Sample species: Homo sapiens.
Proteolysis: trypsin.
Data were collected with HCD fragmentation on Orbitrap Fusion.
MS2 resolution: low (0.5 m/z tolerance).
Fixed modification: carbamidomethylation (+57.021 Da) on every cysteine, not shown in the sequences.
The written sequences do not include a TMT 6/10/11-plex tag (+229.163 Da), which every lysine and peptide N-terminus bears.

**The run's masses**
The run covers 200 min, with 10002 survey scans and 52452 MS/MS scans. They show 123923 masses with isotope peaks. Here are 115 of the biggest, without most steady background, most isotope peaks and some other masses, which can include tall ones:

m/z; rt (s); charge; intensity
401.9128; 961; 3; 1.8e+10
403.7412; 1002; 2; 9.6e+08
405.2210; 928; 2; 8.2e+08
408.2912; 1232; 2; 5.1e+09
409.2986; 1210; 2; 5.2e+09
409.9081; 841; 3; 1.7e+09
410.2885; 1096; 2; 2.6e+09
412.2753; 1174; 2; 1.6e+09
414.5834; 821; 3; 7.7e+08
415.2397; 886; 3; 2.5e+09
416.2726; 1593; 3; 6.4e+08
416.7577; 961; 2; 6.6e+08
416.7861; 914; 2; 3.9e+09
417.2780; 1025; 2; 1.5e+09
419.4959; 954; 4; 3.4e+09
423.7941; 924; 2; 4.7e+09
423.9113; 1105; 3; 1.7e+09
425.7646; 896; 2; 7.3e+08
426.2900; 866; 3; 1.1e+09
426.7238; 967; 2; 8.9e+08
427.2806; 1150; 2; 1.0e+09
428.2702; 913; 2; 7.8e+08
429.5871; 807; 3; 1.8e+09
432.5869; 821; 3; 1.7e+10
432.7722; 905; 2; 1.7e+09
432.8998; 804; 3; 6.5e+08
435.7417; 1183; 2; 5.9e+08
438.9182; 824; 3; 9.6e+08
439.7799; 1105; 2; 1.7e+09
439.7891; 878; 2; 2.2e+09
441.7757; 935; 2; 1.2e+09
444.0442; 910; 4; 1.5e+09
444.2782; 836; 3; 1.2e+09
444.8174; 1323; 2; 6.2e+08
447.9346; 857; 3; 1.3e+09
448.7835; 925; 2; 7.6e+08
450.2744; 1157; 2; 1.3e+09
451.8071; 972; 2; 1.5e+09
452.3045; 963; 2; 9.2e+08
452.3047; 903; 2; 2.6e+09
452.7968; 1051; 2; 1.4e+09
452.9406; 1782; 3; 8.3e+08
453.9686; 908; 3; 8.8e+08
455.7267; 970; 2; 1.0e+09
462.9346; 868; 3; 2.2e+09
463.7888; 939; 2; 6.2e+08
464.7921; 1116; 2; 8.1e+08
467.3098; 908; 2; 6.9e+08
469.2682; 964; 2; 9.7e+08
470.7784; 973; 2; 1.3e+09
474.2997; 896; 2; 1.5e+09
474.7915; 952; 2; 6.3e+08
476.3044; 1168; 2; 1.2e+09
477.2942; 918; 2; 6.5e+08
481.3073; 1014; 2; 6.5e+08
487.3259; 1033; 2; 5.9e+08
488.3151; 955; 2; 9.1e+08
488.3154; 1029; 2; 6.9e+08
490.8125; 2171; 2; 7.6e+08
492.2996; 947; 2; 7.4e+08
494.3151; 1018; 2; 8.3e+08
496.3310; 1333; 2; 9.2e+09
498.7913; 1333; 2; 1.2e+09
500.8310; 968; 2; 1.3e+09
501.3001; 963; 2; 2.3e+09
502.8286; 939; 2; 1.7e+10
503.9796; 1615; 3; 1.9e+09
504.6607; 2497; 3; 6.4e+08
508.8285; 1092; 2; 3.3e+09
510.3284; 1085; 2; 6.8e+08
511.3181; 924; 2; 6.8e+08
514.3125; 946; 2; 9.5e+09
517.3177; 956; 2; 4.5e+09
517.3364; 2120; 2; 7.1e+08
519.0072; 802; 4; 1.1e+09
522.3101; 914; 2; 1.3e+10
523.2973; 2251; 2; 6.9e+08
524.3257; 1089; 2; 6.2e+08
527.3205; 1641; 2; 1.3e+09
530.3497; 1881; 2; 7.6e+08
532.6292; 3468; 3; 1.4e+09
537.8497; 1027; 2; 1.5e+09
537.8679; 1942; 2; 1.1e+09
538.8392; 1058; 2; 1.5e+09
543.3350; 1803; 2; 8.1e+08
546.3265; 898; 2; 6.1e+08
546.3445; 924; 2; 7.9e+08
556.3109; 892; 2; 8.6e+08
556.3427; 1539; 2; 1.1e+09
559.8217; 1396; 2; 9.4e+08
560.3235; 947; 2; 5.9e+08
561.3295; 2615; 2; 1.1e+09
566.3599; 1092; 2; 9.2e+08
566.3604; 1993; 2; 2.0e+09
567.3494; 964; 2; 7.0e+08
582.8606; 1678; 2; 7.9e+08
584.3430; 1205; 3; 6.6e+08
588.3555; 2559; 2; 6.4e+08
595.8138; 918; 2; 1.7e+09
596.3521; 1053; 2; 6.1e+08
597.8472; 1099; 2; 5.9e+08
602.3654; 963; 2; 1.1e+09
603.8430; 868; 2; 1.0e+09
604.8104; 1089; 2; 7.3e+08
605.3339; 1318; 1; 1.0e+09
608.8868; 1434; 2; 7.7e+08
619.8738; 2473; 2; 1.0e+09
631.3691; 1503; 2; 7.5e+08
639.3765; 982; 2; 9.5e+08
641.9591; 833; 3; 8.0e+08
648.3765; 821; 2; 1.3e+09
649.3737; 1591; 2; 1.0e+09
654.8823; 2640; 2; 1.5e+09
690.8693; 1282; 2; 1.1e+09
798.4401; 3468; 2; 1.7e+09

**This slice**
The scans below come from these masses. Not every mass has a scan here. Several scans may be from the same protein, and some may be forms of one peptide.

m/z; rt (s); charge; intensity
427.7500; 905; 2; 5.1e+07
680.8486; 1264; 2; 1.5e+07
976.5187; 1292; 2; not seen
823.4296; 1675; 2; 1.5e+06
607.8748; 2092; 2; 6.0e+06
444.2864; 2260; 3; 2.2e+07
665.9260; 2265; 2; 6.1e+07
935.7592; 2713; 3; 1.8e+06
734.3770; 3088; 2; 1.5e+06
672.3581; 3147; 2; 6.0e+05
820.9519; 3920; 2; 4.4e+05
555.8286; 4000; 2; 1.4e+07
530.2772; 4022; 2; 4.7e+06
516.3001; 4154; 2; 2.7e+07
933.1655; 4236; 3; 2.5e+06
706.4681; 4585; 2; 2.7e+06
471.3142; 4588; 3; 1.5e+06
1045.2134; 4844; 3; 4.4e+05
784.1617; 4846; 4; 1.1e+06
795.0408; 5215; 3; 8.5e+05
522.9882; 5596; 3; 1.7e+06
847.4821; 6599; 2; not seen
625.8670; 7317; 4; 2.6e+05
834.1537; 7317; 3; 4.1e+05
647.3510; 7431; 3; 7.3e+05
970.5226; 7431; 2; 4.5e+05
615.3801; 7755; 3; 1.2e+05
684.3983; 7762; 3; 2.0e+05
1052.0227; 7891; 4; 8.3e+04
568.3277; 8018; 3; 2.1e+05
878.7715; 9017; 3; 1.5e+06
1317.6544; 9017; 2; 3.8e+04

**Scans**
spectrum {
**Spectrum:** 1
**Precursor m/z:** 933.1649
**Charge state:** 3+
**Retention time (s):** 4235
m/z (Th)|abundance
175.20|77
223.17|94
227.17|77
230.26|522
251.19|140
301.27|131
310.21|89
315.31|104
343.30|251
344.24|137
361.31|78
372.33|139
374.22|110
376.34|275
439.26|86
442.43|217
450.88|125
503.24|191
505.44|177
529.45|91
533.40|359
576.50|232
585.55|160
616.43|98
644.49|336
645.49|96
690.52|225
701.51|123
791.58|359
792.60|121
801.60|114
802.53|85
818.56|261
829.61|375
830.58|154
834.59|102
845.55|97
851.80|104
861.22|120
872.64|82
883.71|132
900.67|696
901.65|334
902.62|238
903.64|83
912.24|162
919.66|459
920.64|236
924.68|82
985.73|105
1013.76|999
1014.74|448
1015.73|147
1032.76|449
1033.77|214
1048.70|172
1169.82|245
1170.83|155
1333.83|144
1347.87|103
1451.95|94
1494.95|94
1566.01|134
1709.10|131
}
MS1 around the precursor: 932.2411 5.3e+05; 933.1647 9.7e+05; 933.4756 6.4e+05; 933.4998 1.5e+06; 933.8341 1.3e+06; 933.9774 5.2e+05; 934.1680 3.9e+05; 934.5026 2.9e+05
Interpreted peaks: 376.34 (y1); 505.44 (y2); 576.50 (y3); 690.52 (y4); 791.58 (y5); 919.66 (y6); 1032.76 (y7); 1169.82 (y8); 585.55 (y8++); 343.30 (b1); 442.43 (b2); 529.45 (b3); 644.49 (b4); 701.51 (b5); 829.61 (b6); 900.67 (b7); 450.88 (b7++); 1013.76 (b8); 883.71 (b14++); 315.31 (a1); 801.60 (a6); 872.64 (a7); 645.49 (b4 M+1); 792.60 (y5 M+1); 830.58 (b6 M+1); 901.65 (b7 M+1); 920.64 (y6 M+1); 1014.74 (b8 M+1); 1033.77 (y7 M+1); 1170.83 (y8 M+1)
Potential peptides:
1) LVSDGQALPEM(+15.99)EIHLQTNAEK [very high, 99%]
From: Heat shock protein 75 kDa, mitochondrial (TRAP1, Q12931)

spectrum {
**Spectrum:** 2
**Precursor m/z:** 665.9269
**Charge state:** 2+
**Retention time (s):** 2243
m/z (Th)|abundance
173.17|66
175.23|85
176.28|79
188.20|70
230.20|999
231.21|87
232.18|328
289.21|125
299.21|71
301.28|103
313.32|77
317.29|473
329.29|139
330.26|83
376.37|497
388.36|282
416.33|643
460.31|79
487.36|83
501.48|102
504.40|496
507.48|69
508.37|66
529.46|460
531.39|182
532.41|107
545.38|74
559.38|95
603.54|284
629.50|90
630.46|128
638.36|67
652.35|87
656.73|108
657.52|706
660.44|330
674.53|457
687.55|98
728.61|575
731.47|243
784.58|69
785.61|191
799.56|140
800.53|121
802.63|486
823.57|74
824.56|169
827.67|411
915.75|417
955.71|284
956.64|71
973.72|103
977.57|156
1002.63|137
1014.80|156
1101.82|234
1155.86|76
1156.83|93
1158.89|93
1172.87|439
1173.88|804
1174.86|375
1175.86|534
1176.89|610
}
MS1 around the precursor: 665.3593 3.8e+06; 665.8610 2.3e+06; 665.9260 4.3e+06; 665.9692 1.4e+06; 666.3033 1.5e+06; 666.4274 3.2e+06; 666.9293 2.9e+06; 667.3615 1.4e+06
Interpreted peaks: 376.37 (y1); 504.40 (y2); 603.54 (y3); 674.53 (y4); 802.63 (y5); 915.75 (y6); 1014.80 (y7); 317.29 (b1); 416.33 (b2); 529.46 (b3); 728.61 (b5); 827.67 (b6); 955.71 (b7); 487.36 (y2-NH3); 784.58 (y5-H2O); 785.61 (y5-NH3); 289.21 (a1); 388.36 (a2); 501.48 (a3); 629.50 (a4); 956.64 (b7 M+1)
Potential peptides:
1) SVLQAVQK [high, 85%]
2) SVIQAVQK [very low, 15%]
The I/L forms fit the peaks equally well.
From: Reticulon-1 (RTN1, Q16799) (or a close relative)

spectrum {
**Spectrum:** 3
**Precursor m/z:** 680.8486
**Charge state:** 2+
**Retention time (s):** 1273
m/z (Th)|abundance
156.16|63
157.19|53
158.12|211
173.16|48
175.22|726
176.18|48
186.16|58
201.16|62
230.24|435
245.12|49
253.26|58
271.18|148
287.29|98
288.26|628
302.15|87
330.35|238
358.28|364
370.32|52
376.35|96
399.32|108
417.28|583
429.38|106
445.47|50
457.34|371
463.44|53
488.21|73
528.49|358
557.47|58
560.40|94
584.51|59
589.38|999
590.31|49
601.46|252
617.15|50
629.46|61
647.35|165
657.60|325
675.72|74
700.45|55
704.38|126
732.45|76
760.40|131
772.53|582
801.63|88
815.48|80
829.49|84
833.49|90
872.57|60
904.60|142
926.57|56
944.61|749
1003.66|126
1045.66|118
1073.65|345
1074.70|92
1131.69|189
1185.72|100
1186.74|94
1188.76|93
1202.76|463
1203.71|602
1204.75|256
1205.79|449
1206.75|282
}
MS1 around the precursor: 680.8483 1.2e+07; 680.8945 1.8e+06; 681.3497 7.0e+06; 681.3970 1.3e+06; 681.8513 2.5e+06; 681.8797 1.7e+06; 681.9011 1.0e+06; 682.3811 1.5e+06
Interpreted peaks: 175.22 (y1); 288.26 (y2); 417.28 (y3); 589.38 (y5); 704.38 (y6); 833.49 (y7); 904.60 (y8); 1003.66 (y9); 287.29 (b1); 358.28 (b2); 457.34 (b3); 528.49 (b4); 657.60 (b5); 772.53 (b6); 829.49 (b7); 944.61 (b8); 1073.65 (b9); 158.12 (y1-NH3); 399.32 (y3-H2O); 815.48 (y7-H2O); 926.57 (b8-H2O); 330.35 (a2); 429.38 (a3); 629.46 (a5); 590.31 (y5 M+1)
Potential peptides:
1) GAVAEDGDELR [very high, 99%]
From: DNA repair nuclease/redox regulator APEX1 (APEX1, P27695)

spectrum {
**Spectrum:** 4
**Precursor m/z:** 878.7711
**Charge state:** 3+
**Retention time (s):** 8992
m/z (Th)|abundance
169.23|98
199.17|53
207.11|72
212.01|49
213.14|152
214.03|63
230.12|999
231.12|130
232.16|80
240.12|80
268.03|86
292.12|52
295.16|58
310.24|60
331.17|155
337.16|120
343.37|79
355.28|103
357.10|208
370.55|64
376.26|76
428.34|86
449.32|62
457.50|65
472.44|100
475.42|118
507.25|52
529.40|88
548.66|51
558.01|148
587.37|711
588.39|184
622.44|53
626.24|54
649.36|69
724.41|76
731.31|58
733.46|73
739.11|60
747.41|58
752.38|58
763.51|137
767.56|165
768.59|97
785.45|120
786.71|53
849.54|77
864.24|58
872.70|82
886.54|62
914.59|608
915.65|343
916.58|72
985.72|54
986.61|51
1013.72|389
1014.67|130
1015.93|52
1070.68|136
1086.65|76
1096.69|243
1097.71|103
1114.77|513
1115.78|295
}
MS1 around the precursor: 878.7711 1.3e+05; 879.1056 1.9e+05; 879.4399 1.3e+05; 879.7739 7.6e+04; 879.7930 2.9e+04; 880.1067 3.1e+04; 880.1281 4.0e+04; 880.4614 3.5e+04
Interpreted peaks: 230.12 (y2); 331.17 (y3); 343.37 (b1); 472.44 (b2); 587.37 (b3); 785.45 (b5); 914.59 (b6); 1013.72 (b7); 1114.77 (b8); 558.01 (b8++); 213.14 (y2-NH3); 767.56 (b5-H2O); 1096.69 (b8-H2O); 588.39 (b3 M+1); 768.59 (b5-H2O M+1); 915.65 (b6 M+1); 1014.67 (b7 M+1); 1097.71 (b8-H2O M+1); 1115.78 (b8 M+1)
Potential peptides:
1) LEDPTEVTPGLSFFNPVCATPN [high, 90%]
From: Chromosome-associated kinesin KIF4A (KIF4A, O95239) (or a close relative)

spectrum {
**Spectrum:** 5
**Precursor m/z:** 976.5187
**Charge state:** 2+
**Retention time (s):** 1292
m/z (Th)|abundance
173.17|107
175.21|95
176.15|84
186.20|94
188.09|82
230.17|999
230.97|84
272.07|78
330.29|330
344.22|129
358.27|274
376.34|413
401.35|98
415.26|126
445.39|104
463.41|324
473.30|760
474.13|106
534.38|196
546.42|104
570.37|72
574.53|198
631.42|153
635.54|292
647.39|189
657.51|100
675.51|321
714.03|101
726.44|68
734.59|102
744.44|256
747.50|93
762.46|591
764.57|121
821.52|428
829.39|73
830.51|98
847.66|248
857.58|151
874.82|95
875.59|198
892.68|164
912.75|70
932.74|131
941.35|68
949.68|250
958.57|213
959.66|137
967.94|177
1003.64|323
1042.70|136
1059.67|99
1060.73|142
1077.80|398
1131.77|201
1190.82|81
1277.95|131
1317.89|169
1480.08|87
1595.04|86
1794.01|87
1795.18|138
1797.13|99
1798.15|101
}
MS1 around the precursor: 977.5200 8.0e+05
Interpreted peaks: 376.34 (y1); 463.41 (y2); 534.38 (y3); 635.54 (y4); 764.57 (y5); 821.52 (y6); 949.68 (y7); 1077.80 (y8); 1190.82 (y9); 1277.95 (y10); 1480.08 (y12); 1595.04 (y13); 358.27 (b1); 473.30 (b2); 574.53 (b3); 675.51 (b4); 762.46 (b5); 875.59 (b6); 1003.64 (b7); 1131.77 (b8); 1317.89 (b10); 747.50 (y5-NH3); 1059.67 (y8-H2O); 1060.73 (y8-NH3); 657.51 (b4-H2O); 744.44 (b5-H2O); 857.58 (b6-H2O); 330.29 (a1); 546.42 (a3); 647.39 (a4); 734.59 (a5); 847.66 (a6); 445.39 (a2 or y2-H2O); 967.94 (prec-H2O++); 474.13 (b2 M+1)
Potential peptides:
1) QDTTSIQQGETASK [very high, 99%]
From: CMP-sialic acid transporter (SLC35A1, P78382)

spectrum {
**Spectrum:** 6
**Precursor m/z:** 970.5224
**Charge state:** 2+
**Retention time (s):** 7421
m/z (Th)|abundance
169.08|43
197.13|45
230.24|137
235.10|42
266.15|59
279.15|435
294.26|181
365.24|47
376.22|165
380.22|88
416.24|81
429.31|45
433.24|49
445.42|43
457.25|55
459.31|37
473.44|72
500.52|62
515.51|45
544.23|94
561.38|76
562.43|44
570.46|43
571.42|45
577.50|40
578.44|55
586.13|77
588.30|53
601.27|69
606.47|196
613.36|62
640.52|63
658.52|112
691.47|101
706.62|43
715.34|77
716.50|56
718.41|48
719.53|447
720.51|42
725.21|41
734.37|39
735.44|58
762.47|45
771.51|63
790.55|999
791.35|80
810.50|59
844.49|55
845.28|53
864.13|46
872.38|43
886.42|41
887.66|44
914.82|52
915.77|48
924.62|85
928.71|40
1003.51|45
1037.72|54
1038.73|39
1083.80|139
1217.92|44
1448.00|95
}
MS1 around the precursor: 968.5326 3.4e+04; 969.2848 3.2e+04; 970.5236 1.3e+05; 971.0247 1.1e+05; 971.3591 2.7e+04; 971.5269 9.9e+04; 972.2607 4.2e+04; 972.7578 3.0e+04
Interpreted peaks: 279.15 (y2); 380.22 (y3); 459.31 (b3); 606.47 (b4); 719.53 (b5); 790.55 (b6); 887.66 (b7); 1083.80 (b9); 1448.00 (b12); 588.30 (b4-H2O); 578.44 (a4); 691.47 (a5); 762.47 (a6); 720.51 (b5 M+1)
Potential peptides:
1) AGTFIAPPVYSNITPY [very high, 99%]
From: Mitotic deacetylase-associated SANT domain protein (MIDEAS, Q6PJG2)

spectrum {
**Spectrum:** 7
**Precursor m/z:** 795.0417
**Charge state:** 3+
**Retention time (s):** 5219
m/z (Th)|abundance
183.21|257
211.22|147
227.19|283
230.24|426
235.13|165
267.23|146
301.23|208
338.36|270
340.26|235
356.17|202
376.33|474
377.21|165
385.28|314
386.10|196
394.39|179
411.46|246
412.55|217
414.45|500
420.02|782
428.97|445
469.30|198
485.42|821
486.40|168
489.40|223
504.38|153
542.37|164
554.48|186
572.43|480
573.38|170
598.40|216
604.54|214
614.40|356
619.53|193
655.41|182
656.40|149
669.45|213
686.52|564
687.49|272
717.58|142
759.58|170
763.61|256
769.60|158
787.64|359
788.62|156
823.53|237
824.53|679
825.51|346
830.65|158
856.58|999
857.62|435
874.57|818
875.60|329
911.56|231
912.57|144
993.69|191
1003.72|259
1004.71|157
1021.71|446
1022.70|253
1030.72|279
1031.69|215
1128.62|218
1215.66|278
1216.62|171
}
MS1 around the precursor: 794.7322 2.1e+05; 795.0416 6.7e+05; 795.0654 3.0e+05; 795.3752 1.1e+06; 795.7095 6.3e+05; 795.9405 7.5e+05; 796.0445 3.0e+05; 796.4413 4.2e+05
Interpreted peaks: 227.19 (y2); 356.17 (y3); 614.40 (y5); 824.53 (y7); 911.56 (y8); 1128.62 (y10); 1215.66 (y11); 301.23 (b1); 414.45 (b2); 572.43 (b4); 686.52 (b5); 787.64 (b6); 874.57 (b7); 1021.71 (b8); 554.48 (b4-H2O); 769.60 (b6-H2O); 856.58 (b7-H2O); 1003.72 (b8-H2O); 619.53 (b10-H2O++); 759.58 (a6); 993.69 (a8); 485.42 (b3 or y4); 573.38 (b4 M+1); 687.49 (b5 M+1); 788.62 (b6 M+1); 825.51 (y7 M+1); 857.62 (b7-H2O M+1); 875.60 (b7 M+1); 912.57 (y8 M+1); 1022.70 (b8 M+1); 1216.62 (y11 M+1)
Potential peptides:
1) ALASNTSFFSGCSPIEEEAH [very high, 99%]
From: Chromosome-associated kinesin KIF4A (KIF4A, O95239) (or a close relative)

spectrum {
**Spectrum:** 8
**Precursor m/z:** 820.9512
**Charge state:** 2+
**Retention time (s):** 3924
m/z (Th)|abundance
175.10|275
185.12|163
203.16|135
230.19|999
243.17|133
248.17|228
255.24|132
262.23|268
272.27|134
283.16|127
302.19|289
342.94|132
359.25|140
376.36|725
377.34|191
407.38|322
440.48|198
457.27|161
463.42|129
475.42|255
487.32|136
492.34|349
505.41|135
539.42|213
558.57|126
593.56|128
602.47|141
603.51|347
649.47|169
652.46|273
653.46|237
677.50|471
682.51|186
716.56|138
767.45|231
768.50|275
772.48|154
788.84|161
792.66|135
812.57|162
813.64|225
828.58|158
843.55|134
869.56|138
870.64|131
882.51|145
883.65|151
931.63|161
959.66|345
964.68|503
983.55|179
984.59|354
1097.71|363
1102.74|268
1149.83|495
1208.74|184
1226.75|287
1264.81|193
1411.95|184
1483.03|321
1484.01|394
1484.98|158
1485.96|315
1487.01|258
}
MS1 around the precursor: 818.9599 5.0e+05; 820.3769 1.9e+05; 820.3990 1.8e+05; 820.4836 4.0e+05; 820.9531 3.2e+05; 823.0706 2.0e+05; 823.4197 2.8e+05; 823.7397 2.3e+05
Interpreted peaks: 175.10 (y1); 272.27 (y2); 682.51 (y6); 964.68 (y9); 1149.83 (y11); 1264.81 (y12); 492.34 (b2); 677.50 (b4); 959.66 (b7); 255.24 (y2-NH3); 792.66 (y7-H2O); 813.64 (b6-H2O); 649.47 (a4); 931.63 (a7)
Potential peptides:
1) FDGQPGQPSLLPR [very high, 99%]
From: Pre-mRNA cleavage complex 2 protein Pcf11 (PCF11, O94913)

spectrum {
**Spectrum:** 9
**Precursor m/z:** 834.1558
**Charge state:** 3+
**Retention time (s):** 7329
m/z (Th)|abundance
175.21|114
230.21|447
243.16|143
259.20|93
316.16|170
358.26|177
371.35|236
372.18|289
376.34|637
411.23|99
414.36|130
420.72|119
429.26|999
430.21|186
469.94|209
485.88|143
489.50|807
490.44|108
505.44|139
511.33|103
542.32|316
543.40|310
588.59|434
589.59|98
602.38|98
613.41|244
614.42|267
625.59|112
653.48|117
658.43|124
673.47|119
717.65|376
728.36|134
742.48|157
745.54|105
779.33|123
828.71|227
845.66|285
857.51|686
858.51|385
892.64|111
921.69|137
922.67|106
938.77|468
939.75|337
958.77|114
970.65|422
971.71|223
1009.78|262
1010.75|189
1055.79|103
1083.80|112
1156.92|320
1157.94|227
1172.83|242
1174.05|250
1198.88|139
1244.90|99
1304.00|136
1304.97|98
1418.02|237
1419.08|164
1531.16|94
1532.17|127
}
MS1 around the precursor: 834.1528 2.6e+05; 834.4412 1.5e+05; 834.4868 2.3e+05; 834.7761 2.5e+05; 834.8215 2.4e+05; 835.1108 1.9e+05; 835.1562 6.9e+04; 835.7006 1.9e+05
Interpreted peaks: 175.21 (y1); 371.35 (y3); 938.77 (y6); 469.94 (y6++); 1009.78 (y7); 505.44 (y7++); 1156.92 (y8); 1304.00 (y9); 1418.02 (y10); 1531.16 (y11); 511.33 (y11+++); 653.48 (y15+++); 358.26 (b1); 614.42 (b4); 742.48 (b5); 857.51 (b6); 970.65 (b7); 485.88 (b7++); 1083.80 (b8); 921.69 (y6-NH3); 429.26 (b2 or b6++); 858.51 (b6 M+1); 939.75 (y6 M+1); 971.71 (b7 M+1); 1010.75 (y7 M+1); 1157.94 (y8 M+1); 1304.97 (y9 M+1); 1419.08 (y10 M+1)
Potential peptides:
1) QANAQDIINFFAPLKPVR [very high, 99%]
From: G-rich sequence factor 1 (GRSF1, Q12849)

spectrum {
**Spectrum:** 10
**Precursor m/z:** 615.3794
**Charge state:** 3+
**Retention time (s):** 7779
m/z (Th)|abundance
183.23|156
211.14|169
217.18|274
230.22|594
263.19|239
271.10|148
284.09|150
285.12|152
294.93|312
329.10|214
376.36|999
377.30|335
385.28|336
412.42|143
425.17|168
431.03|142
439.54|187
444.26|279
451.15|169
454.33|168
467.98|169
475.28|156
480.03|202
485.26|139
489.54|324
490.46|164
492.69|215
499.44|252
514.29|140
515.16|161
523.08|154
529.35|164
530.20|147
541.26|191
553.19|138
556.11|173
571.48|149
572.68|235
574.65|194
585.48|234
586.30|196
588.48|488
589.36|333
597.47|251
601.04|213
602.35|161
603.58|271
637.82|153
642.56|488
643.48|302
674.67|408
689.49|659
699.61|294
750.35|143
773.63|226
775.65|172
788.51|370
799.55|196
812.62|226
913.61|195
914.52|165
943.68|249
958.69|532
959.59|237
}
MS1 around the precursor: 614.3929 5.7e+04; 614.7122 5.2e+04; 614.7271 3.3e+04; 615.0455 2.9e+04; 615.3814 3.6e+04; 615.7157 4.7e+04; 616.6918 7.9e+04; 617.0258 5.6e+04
Interpreted peaks: 376.36 (y1); 489.54 (y2); 603.58 (y3); 674.67 (y4); 773.63 (y5); 943.68 (y7); 529.35 (y8++); 574.65 (b4); 689.49 (b5); 788.51 (b6); 958.69 (b8); 480.03 (b8++); 585.48 (y3-H2O); 377.30 (y1 M+1); 959.59 (b8 M+1)
Potential peptides:
1) GSSIDVLGIVANLK [very high, 99%]
From: Beta/gamma crystallin domain-containing protein 1 (CRYBG1, Q9Y4K1)

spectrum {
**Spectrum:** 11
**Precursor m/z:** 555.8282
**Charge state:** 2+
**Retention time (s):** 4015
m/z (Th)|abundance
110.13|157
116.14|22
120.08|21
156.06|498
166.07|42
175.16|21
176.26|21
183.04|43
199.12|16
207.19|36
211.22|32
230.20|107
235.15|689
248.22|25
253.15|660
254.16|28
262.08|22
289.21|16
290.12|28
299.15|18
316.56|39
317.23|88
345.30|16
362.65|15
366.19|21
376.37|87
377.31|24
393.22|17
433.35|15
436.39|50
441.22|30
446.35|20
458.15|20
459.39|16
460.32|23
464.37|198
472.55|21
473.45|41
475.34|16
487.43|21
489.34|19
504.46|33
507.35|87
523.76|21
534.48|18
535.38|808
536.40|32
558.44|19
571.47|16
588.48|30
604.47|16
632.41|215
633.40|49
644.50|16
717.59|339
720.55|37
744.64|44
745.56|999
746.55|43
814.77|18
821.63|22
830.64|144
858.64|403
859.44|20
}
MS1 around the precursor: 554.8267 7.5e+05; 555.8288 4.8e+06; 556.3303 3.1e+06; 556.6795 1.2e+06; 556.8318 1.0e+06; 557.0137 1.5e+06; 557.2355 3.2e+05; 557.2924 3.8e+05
Interpreted peaks: no assignments
Potential peptides: not identified

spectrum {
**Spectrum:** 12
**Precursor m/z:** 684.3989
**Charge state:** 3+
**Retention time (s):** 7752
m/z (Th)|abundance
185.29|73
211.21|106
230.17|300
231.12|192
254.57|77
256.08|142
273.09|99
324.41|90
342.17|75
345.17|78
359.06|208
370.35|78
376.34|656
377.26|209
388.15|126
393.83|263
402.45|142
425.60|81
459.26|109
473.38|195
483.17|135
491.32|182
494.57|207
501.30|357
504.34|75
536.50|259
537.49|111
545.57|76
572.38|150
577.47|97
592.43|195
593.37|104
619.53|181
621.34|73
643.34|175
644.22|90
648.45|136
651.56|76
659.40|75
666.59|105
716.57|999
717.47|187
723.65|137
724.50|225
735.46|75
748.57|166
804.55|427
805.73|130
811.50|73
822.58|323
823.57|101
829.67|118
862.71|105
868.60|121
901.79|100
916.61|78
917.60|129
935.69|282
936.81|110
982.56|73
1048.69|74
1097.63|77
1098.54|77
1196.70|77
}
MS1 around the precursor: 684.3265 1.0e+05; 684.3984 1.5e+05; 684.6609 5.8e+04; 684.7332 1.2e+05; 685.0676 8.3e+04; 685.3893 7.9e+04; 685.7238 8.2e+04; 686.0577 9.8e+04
Interpreted peaks: 376.34 (y1); 491.32 (y2); 619.53 (y3); 716.57 (y4); 359.06 (y4++); 829.67 (y5); 916.61 (y6); 388.15 (b2); 501.30 (b3); 648.45 (b4); 735.46 (b5); 822.58 (b6); 935.69 (b7); 1048.69 (b8); 811.50 (y5-H2O); 370.35 (b2-H2O); 804.55 (b6-H2O); 917.60 (b7-H2O); 473.38 (a3 or y2-H2O); 377.26 (y1 M+1); 717.47 (y4 M+1); 805.73 (b6-H2O M+1); 823.57 (b6 M+1); 936.81 (b7 M+1)
Potential peptides:
1) SALFSSLLSSLPQDK [very high, 99%]
From: Beta/gamma crystallin domain-containing protein 1 (CRYBG1, Q9Y4K1)

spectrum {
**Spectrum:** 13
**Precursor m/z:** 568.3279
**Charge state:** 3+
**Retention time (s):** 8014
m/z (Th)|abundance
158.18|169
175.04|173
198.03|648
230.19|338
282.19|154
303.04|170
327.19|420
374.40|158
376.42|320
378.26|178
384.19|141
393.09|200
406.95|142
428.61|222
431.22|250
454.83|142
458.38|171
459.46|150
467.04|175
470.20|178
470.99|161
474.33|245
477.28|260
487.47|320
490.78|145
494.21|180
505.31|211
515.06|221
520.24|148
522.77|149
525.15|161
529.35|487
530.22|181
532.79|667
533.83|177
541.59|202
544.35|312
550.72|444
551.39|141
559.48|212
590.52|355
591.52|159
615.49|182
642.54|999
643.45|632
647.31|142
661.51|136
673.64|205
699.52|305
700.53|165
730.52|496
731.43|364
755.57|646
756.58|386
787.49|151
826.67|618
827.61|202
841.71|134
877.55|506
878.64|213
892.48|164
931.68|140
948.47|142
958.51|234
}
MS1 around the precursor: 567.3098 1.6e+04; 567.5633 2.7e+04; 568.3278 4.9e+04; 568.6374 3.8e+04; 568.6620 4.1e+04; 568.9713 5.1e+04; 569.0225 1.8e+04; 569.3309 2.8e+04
Interpreted peaks: 374.40 (y3); 544.35 (y5); 730.52 (y7); 877.55 (y8); 458.38 (b2); 529.35 (b3); 642.54 (b4); 755.57 (b5); 826.67 (b6); 158.18 (y1-NH3); 487.47 (y4 or b7++); 530.22 (b3 M+1); 756.58 (b5 M+1); 827.61 (b6 M+1); 878.64 (y8 M+1)
Potential peptides:
1) VEALLAFGEGLAQR [very high, 99%]
From: Nesprin-4 (SYNE4, Q8N205)

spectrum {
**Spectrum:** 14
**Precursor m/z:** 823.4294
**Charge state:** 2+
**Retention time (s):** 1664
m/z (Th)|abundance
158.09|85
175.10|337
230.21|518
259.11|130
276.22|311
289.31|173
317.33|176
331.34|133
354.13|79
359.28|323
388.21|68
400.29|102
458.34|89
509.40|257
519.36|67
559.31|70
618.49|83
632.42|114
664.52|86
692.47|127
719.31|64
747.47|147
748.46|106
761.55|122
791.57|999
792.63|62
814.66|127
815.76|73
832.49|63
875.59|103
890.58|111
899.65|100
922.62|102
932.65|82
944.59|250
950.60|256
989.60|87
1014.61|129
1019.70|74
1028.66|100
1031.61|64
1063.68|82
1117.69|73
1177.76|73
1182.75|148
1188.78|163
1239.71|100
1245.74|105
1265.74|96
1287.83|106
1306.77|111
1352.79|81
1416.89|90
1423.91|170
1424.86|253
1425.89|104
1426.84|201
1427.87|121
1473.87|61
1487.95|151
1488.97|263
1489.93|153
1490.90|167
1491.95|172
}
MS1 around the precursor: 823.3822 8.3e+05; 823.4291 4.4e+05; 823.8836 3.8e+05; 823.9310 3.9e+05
Interpreted peaks: 175.10 (y1); 899.65 (y7); 1028.66 (y8); 1188.78 (y9); 1287.83 (y10); 359.28 (b1); 458.34 (b2); 618.49 (b3); 747.47 (b4); 875.59 (b5); 989.60 (b6); 1117.69 (b7); 1245.74 (b8); 158.09 (y1-NH3); 331.34 (a1); 719.31 (a4); 814.66 (prec-H2O++)
Potential peptides:
1) EVCEQNQQLLR [very high, 99%]
From: Chromosome-associated kinesin KIF4A (KIF4A, O95239)

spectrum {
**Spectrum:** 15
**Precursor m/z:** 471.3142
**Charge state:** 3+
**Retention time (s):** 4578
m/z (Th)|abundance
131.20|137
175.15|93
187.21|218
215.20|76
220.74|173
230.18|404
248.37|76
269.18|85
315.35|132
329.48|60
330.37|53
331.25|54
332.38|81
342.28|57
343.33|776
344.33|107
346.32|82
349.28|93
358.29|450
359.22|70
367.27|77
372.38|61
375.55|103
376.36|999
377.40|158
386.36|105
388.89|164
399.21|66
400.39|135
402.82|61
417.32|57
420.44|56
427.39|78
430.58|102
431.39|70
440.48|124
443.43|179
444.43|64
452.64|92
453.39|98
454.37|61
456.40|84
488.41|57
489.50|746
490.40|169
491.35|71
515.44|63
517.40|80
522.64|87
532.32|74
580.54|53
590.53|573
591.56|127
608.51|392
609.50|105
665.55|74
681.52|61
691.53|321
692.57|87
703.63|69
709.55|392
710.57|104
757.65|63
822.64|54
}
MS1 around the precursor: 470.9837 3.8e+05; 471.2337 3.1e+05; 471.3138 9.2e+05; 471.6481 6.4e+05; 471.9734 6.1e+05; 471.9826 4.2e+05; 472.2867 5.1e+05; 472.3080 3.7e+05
Interpreted peaks: 376.36 (y1); 489.50 (y2); 590.53 (y3); 703.63 (y4); 343.33 (b1); 440.48 (b2); 608.51 (b4); 709.55 (b5); 822.64 (b6); 358.29 (y1-H2O); 691.53 (b5-H2O); 346.32 (b5-H2O++); 453.39 (b7-H2O++); 315.35 (a1); 359.22 (y1-H2O M+1); 377.40 (y1 M+1); 490.40 (y2 M+1); 591.56 (y3 M+1); 609.50 (b4 M+1); 692.57 (b5-H2O M+1); 710.57 (b5 M+1)
Potential peptides:
1) LPPATLTLK [very high, 99%]
From: LYR motif-containing protein 2 (LYRM2, Q9NU23)

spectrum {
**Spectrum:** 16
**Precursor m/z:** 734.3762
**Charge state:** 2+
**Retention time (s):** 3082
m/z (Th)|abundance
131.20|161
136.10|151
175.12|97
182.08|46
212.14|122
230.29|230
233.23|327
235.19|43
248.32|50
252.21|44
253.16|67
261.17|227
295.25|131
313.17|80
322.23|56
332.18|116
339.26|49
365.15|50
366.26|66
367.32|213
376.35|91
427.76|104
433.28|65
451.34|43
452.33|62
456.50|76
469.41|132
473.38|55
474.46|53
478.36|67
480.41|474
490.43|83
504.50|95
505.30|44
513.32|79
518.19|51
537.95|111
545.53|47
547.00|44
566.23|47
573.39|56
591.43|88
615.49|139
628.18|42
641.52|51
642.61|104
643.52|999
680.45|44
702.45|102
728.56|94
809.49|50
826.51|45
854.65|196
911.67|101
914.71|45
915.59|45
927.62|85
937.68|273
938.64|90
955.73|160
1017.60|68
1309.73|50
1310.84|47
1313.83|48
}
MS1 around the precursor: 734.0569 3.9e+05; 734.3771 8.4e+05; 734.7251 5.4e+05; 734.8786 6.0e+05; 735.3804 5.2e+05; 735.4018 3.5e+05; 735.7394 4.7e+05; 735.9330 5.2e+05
Interpreted peaks: 182.08 (y1); 253.16 (y2); 513.32 (y4); 728.56 (y6); 367.32 (b1); 480.41 (b2); 643.52 (b3); 854.65 (b5); 955.73 (b6); 478.36 (b6++); 235.19 (y2-H2O); 937.68 (b6-H2O); 339.26 (a1); 452.33 (a2); 615.49 (a3); 927.62 (a6); 136.10 (imm(Y))
Potential peptides:
1) HLYPNTPYAY [very high, 99%]
From: DNA repair nuclease/redox regulator APEX1 (APEX1, P27695)

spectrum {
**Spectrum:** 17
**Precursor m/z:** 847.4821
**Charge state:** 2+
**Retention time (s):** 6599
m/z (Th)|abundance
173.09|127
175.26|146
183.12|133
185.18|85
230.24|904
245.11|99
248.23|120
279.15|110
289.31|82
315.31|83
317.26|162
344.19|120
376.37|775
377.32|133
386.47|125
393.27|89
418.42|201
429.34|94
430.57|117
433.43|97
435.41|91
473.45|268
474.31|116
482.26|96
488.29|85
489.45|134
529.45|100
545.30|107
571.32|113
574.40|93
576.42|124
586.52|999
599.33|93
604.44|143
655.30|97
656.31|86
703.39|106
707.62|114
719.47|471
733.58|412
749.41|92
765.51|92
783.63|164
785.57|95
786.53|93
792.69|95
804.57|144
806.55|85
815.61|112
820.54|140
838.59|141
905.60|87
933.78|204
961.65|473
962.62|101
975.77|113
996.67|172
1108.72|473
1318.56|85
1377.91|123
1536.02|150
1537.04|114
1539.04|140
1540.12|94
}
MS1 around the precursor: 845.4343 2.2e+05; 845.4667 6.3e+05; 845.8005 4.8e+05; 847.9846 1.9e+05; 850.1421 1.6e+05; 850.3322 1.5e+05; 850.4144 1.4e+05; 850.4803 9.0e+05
Interpreted peaks: 376.37 (y1); 489.45 (y2); 586.52 (y3); 733.58 (y4); 975.77 (y6); 1377.91 (y9); 317.26 (b1); 418.42 (b2); 604.44 (b3); 719.47 (b4); 961.65 (b6); 1108.72 (b7); 289.31 (a1); 576.42 (a3); 820.54 (a5); 838.59 (prec-H2O++); 377.32 (y1 M+1); 962.62 (b6 M+1)
Potential peptides:
1) STWDEIFPLK [very high, 99%]
From: Pre-mRNA cleavage complex 2 protein Pcf11 (PCF11, O94913)

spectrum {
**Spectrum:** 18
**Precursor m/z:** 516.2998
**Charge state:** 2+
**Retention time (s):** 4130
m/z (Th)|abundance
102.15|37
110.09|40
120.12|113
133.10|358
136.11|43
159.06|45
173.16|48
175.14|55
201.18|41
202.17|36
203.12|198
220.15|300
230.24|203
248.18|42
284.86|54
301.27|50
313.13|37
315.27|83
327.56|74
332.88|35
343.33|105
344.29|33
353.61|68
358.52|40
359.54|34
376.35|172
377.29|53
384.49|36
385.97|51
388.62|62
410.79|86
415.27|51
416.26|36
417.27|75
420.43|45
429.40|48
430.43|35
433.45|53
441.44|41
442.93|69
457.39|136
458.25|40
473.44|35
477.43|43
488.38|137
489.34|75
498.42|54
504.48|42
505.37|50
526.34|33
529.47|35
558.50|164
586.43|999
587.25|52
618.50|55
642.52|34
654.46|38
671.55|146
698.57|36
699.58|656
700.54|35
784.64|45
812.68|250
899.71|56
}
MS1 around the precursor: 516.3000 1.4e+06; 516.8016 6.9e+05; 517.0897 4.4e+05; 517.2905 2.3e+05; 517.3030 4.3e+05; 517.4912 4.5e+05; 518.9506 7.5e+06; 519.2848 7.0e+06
Interpreted peaks: 133.10 (y1); 220.15 (y2); 343.33 (b1); 457.39 (b2); 586.43 (b3); 699.58 (b4); 812.68 (b5); 899.71 (b6); 203.12 (y2-NH3); 558.50 (a3); 671.55 (a4); 784.64 (a5); 315.27 (a1 or y3-H2O); 458.25 (b2 M+1); 587.25 (b3 M+1); 700.54 (b4 M+1)
Potential peptides:
1) INEILSN [very high, 99%]
From: Heterogeneous nuclear ribonucleoprotein M (HNRNPM, P52272)

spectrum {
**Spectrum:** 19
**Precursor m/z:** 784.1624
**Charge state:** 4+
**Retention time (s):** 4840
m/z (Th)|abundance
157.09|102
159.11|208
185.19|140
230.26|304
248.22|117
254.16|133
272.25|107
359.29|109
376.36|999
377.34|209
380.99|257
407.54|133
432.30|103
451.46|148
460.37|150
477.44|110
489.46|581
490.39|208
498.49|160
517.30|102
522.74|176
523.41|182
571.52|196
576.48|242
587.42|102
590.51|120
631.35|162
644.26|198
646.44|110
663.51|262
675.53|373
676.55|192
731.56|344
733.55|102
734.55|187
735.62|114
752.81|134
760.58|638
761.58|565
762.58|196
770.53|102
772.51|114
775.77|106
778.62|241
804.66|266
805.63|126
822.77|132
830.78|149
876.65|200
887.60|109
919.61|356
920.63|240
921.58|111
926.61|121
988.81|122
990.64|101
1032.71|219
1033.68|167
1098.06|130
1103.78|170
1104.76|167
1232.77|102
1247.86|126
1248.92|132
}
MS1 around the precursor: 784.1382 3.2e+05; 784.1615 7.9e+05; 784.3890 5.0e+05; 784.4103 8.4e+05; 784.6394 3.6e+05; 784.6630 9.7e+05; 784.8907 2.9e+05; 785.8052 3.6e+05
Interpreted peaks: 376.36 (y1); 489.46 (y2); 576.48 (y3); 663.51 (y4); 760.58 (y5); 380.99 (y5++); 1247.86 (y10); 432.30 (b2); 646.44 (b4); 919.61 (b7); 1032.71 (b8); 1103.78 (b9); 830.78 (b14++); 359.29 (y1-NH3); 377.34 (y1 M+1); 490.39 (y2 M+1); 920.63 (b7 M+1); 1033.68 (b8 M+1)
Potential peptides:
1) SDITDTGLAQSNNLQVPSSSEPSSLK [high, 90%]
From: Frizzled-6 (FZD6, O60353)

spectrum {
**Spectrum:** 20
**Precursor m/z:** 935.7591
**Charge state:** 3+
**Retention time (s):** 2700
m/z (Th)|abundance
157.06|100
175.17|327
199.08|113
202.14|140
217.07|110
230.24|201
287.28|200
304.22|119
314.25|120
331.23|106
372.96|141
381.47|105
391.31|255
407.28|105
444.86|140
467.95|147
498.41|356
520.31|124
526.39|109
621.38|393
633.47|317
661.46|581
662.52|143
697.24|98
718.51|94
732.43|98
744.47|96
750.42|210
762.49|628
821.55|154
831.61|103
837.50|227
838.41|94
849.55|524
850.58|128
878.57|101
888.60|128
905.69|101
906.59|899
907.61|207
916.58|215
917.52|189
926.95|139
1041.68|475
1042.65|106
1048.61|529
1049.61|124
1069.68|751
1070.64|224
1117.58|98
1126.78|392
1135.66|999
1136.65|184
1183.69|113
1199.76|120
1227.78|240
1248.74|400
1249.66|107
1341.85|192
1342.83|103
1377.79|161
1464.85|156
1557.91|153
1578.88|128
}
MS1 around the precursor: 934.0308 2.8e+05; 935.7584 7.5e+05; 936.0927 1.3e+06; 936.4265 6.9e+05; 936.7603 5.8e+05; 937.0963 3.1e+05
Interpreted peaks: 175.17 (y1); 304.22 (y2); 391.31 (y3); 520.31 (y4); 621.38 (y5); 750.42 (y6); 837.50 (y7); 467.95 (y8++); 1048.61 (y9); 1135.66 (y10); 1248.74 (y11); 1377.79 (y12); 1464.85 (y13); 1578.88 (y14); 287.28 (b1); 498.41 (b3); 661.46 (b4); 762.49 (b5); 849.55 (b6); 906.59 (b7); 1069.68 (b8); 1126.78 (b9); 1227.78 (b10); 1341.85 (b11); 1557.91 (b13); 732.43 (y6-H2O); 916.58 (y8-H2O); 1117.58 (y10-H2O); 744.47 (b5-H2O); 888.60 (b7-H2O); 633.47 (a4); 821.55 (a6); 878.57 (a7); 1041.68 (a8); 831.61 (y15-H2O++ or b6-H2O); 662.52 (b4 M+1); 838.41 (y7 M+1); 850.58 (b6 M+1); 907.61 (b7 M+1); 1049.61 (y9 M+1); 1070.64 (b8 M+1); 1136.65 (y10 M+1); 1249.66 (y11 M+1); 1342.83 (b11 M+1)
Potential peptides:
1) GPNYTSGYGTNSELSNPSETESER [very high, 99%]
From: RNA-binding protein FXR1 (FXR1, P51114)

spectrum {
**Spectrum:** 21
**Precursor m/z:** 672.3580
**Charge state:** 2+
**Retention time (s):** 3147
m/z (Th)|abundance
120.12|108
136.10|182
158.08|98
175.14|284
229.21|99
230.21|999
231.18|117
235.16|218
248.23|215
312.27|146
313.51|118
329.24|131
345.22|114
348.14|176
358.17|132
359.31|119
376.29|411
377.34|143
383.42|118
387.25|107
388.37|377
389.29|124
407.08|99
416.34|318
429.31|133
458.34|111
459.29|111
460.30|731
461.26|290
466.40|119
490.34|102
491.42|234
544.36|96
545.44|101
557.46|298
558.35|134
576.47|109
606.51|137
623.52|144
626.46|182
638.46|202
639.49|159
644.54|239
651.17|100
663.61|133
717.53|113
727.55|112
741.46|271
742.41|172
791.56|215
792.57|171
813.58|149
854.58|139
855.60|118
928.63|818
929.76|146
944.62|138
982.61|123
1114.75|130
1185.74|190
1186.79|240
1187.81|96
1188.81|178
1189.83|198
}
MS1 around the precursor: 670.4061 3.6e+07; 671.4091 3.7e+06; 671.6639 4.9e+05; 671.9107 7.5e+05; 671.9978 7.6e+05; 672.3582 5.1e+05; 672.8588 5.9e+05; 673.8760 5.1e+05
Interpreted peaks: 175.14 (y1); 329.24 (y3); 717.53 (y7); 928.63 (y9); 416.34 (b1); 813.58 (b5); 944.62 (b6); 158.08 (y1-NH3); 312.27 (y3-NH3); 388.37 (a1); 663.61 (prec-H2O++); 929.76 (y9 M+1)
Potential peptides:
1) WPNSVMAPGR [very high, 98%]
From: Mitotic deacetylase-associated SANT domain protein (MIDEAS, Q6PJG2)

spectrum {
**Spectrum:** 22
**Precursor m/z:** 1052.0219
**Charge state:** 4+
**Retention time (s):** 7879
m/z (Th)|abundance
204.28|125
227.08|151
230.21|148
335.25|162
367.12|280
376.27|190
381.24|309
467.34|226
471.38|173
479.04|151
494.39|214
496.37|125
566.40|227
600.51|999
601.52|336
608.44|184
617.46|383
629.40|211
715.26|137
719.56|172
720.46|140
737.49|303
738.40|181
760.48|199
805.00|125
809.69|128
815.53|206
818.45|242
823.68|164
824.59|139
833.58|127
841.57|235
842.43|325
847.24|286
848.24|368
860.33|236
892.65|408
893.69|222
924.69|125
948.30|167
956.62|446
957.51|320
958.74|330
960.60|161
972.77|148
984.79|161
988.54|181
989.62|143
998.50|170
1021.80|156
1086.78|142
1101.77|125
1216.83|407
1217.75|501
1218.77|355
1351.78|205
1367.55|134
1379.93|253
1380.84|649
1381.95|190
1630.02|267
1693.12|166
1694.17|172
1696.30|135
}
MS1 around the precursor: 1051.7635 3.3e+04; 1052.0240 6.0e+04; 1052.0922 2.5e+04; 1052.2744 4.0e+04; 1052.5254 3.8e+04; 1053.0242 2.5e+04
Interpreted peaks: 629.40 (y5); 956.62 (y8); 479.04 (y8++); 847.24 (y16++); 471.38 (b3); 600.51 (b4); 841.57 (b7); 988.54 (b8); 1101.77 (b9); 1216.83 (b10); 1379.93 (b11); 601.52 (b4 M+1); 957.51 (y8 M+1); 989.62 (b8 M+1)
Potential peptides:
1) GLAEPGSFLDYPSTEPQPGPELPPGDGALEPETPM(+15.99)LPR with an M+1 precursor [high, 90%]
From: Reticulon-1 (RTN1, Q16799)

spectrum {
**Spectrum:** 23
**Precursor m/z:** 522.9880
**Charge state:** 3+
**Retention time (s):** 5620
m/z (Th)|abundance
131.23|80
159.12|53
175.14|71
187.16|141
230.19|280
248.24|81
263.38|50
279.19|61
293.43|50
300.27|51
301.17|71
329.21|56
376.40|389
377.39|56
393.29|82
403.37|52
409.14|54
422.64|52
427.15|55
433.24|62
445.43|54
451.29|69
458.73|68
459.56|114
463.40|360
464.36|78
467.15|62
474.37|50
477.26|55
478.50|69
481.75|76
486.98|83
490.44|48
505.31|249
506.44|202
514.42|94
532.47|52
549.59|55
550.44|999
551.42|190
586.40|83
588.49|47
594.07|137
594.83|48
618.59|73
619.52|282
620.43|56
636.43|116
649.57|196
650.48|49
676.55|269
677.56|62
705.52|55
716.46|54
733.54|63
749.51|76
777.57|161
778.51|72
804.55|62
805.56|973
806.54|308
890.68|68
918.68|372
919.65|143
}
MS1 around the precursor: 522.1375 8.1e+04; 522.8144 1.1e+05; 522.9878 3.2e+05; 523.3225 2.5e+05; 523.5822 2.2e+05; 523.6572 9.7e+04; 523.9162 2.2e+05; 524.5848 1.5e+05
Interpreted peaks: 376.40 (y1); 463.40 (y2); 550.44 (y3); 649.57 (y4); 393.29 (b1); 619.52 (b3); 676.55 (b4); 805.56 (b5); 403.37 (b5++); 918.68 (b6); 445.43 (y2-H2O); 532.47 (y3-H2O); 478.50 (a2); 377.39 (y1 M+1); 464.36 (y2 M+1); 551.42 (y3 M+1); 620.43 (b3 M+1); 650.48 (y4 M+1); 677.56 (b4 M+1); 806.54 (b5 M+1); 919.65 (b6 M+1)
Potential peptides:
1) YLIGELVSSK [very high, 99%]
From: Chromosome-associated kinesin KIF4A (KIF4A, O95239) (or a close relative)

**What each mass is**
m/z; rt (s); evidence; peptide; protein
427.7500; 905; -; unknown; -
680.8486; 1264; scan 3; GAVAEDGDELR; APEX1
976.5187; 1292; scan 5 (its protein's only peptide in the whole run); QDTTSIQQGETASK; SLC35A1 (rests on one peptide)
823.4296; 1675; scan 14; EVCEQNQQLLR; KIF4A
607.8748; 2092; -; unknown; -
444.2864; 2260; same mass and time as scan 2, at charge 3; SVLQAVQK; RTN1 (or a close relative)
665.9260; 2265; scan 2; SVLQAVQK; RTN1 (or a close relative)
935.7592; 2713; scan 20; GPNYTSGYGTNSELSNPSETESER; FXR1
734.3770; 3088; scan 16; HLYPNTPYAY; APEX1
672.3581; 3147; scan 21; WPNSVMAPGR; MIDEAS
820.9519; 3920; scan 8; FDGQPGQPSLLPR; PCF11
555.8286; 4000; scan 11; unknown; -
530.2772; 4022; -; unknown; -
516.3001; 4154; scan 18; INEILSN; HNRNPM
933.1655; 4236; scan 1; LVSDGQALPEM(+15.99)EIHLQTNAEK; TRAP1
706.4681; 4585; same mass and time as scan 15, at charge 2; LPPATLTLK; LYRM2
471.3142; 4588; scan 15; LPPATLTLK; LYRM2
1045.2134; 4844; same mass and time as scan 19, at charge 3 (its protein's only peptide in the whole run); SDITDTGLAQSNNLQVPSSSEPSSLK; FZD6 (rests on one peptide)
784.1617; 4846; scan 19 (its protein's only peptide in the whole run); SDITDTGLAQSNNLQVPSSSEPSSLK; FZD6 (rests on one peptide)
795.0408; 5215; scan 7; ALASNTSFFSGCSPIEEEAH; KIF4A (or a close relative)
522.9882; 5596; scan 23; YLIGELVSSK; KIF4A (or a close relative)
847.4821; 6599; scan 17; STWDEIFPLK; PCF11
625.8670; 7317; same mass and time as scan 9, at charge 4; QANAQDIINFFAPLKPVR; GRSF1
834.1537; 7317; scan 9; QANAQDIINFFAPLKPVR; GRSF1
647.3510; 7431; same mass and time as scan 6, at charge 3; AGTFIAPPVYSNITPY; MIDEAS
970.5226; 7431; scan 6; AGTFIAPPVYSNITPY; MIDEAS
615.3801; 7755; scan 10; GSSIDVLGIVANLK; CRYBG1
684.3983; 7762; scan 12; SALFSSLLSSLPQDK; CRYBG1
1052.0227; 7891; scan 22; GLAEPGSFLDYPSTEPQPGPELPPGDGALEPETPM(+15.99)LPR with an M+1 precursor; RTN1
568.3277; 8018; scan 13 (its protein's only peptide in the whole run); VEALLAFGEGLAQR; SYNE4 (rests on one peptide)
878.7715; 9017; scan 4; LEDPTEVTPGLSFFNPVCATPN; KIF4A (or a close relative)
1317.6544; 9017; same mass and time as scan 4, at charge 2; LEDPTEVTPGLSFFNPVCATPN; KIF4A (or a close relative)

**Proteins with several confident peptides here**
- Scans 2 and 22: 2 peptides of Reticulon-1 (RTN1, Q16799). These scans cover residues 515-552 and 643-650 of its 776 residues. 1 of the peptides could also come from a close relative.
- Scans 3 and 16: 2 peptides of DNA repair nuclease/redox regulator APEX1 (APEX1, P27695). These scans cover residues 8-18 and 255-264 of its 318 residues.
- Scans 4, 7, 14 and 23: 4 peptides of Chromosome-associated kinesin KIF4A (KIF4A, O95239). These scans cover residues 869-878, 975-985, 1142-1163 and 1213-1232 of its 1232 residues. 3 of the peptides could also come from a close relative.
- Scans 6 and 21: 2 peptides of Mitotic deacetylase-associated SANT domain protein (MIDEAS, Q6PJG2). These scans cover residues 97-106 and 615-630 of its 1045 residues.
- Scans 8 and 17: 2 peptides of Pre-mRNA cleavage complex 2 protein Pcf11 (PCF11, O94913). These scans cover residues 120-129 and 1039-1051 of its 1555 residues.
- Scans 10 and 12: 2 peptides of Beta/gamma crystallin domain-containing protein 1 (CRYBG1, Q9Y4K1). These scans cover residues 1240-1254 and 1741-1754 of its 2131 residues.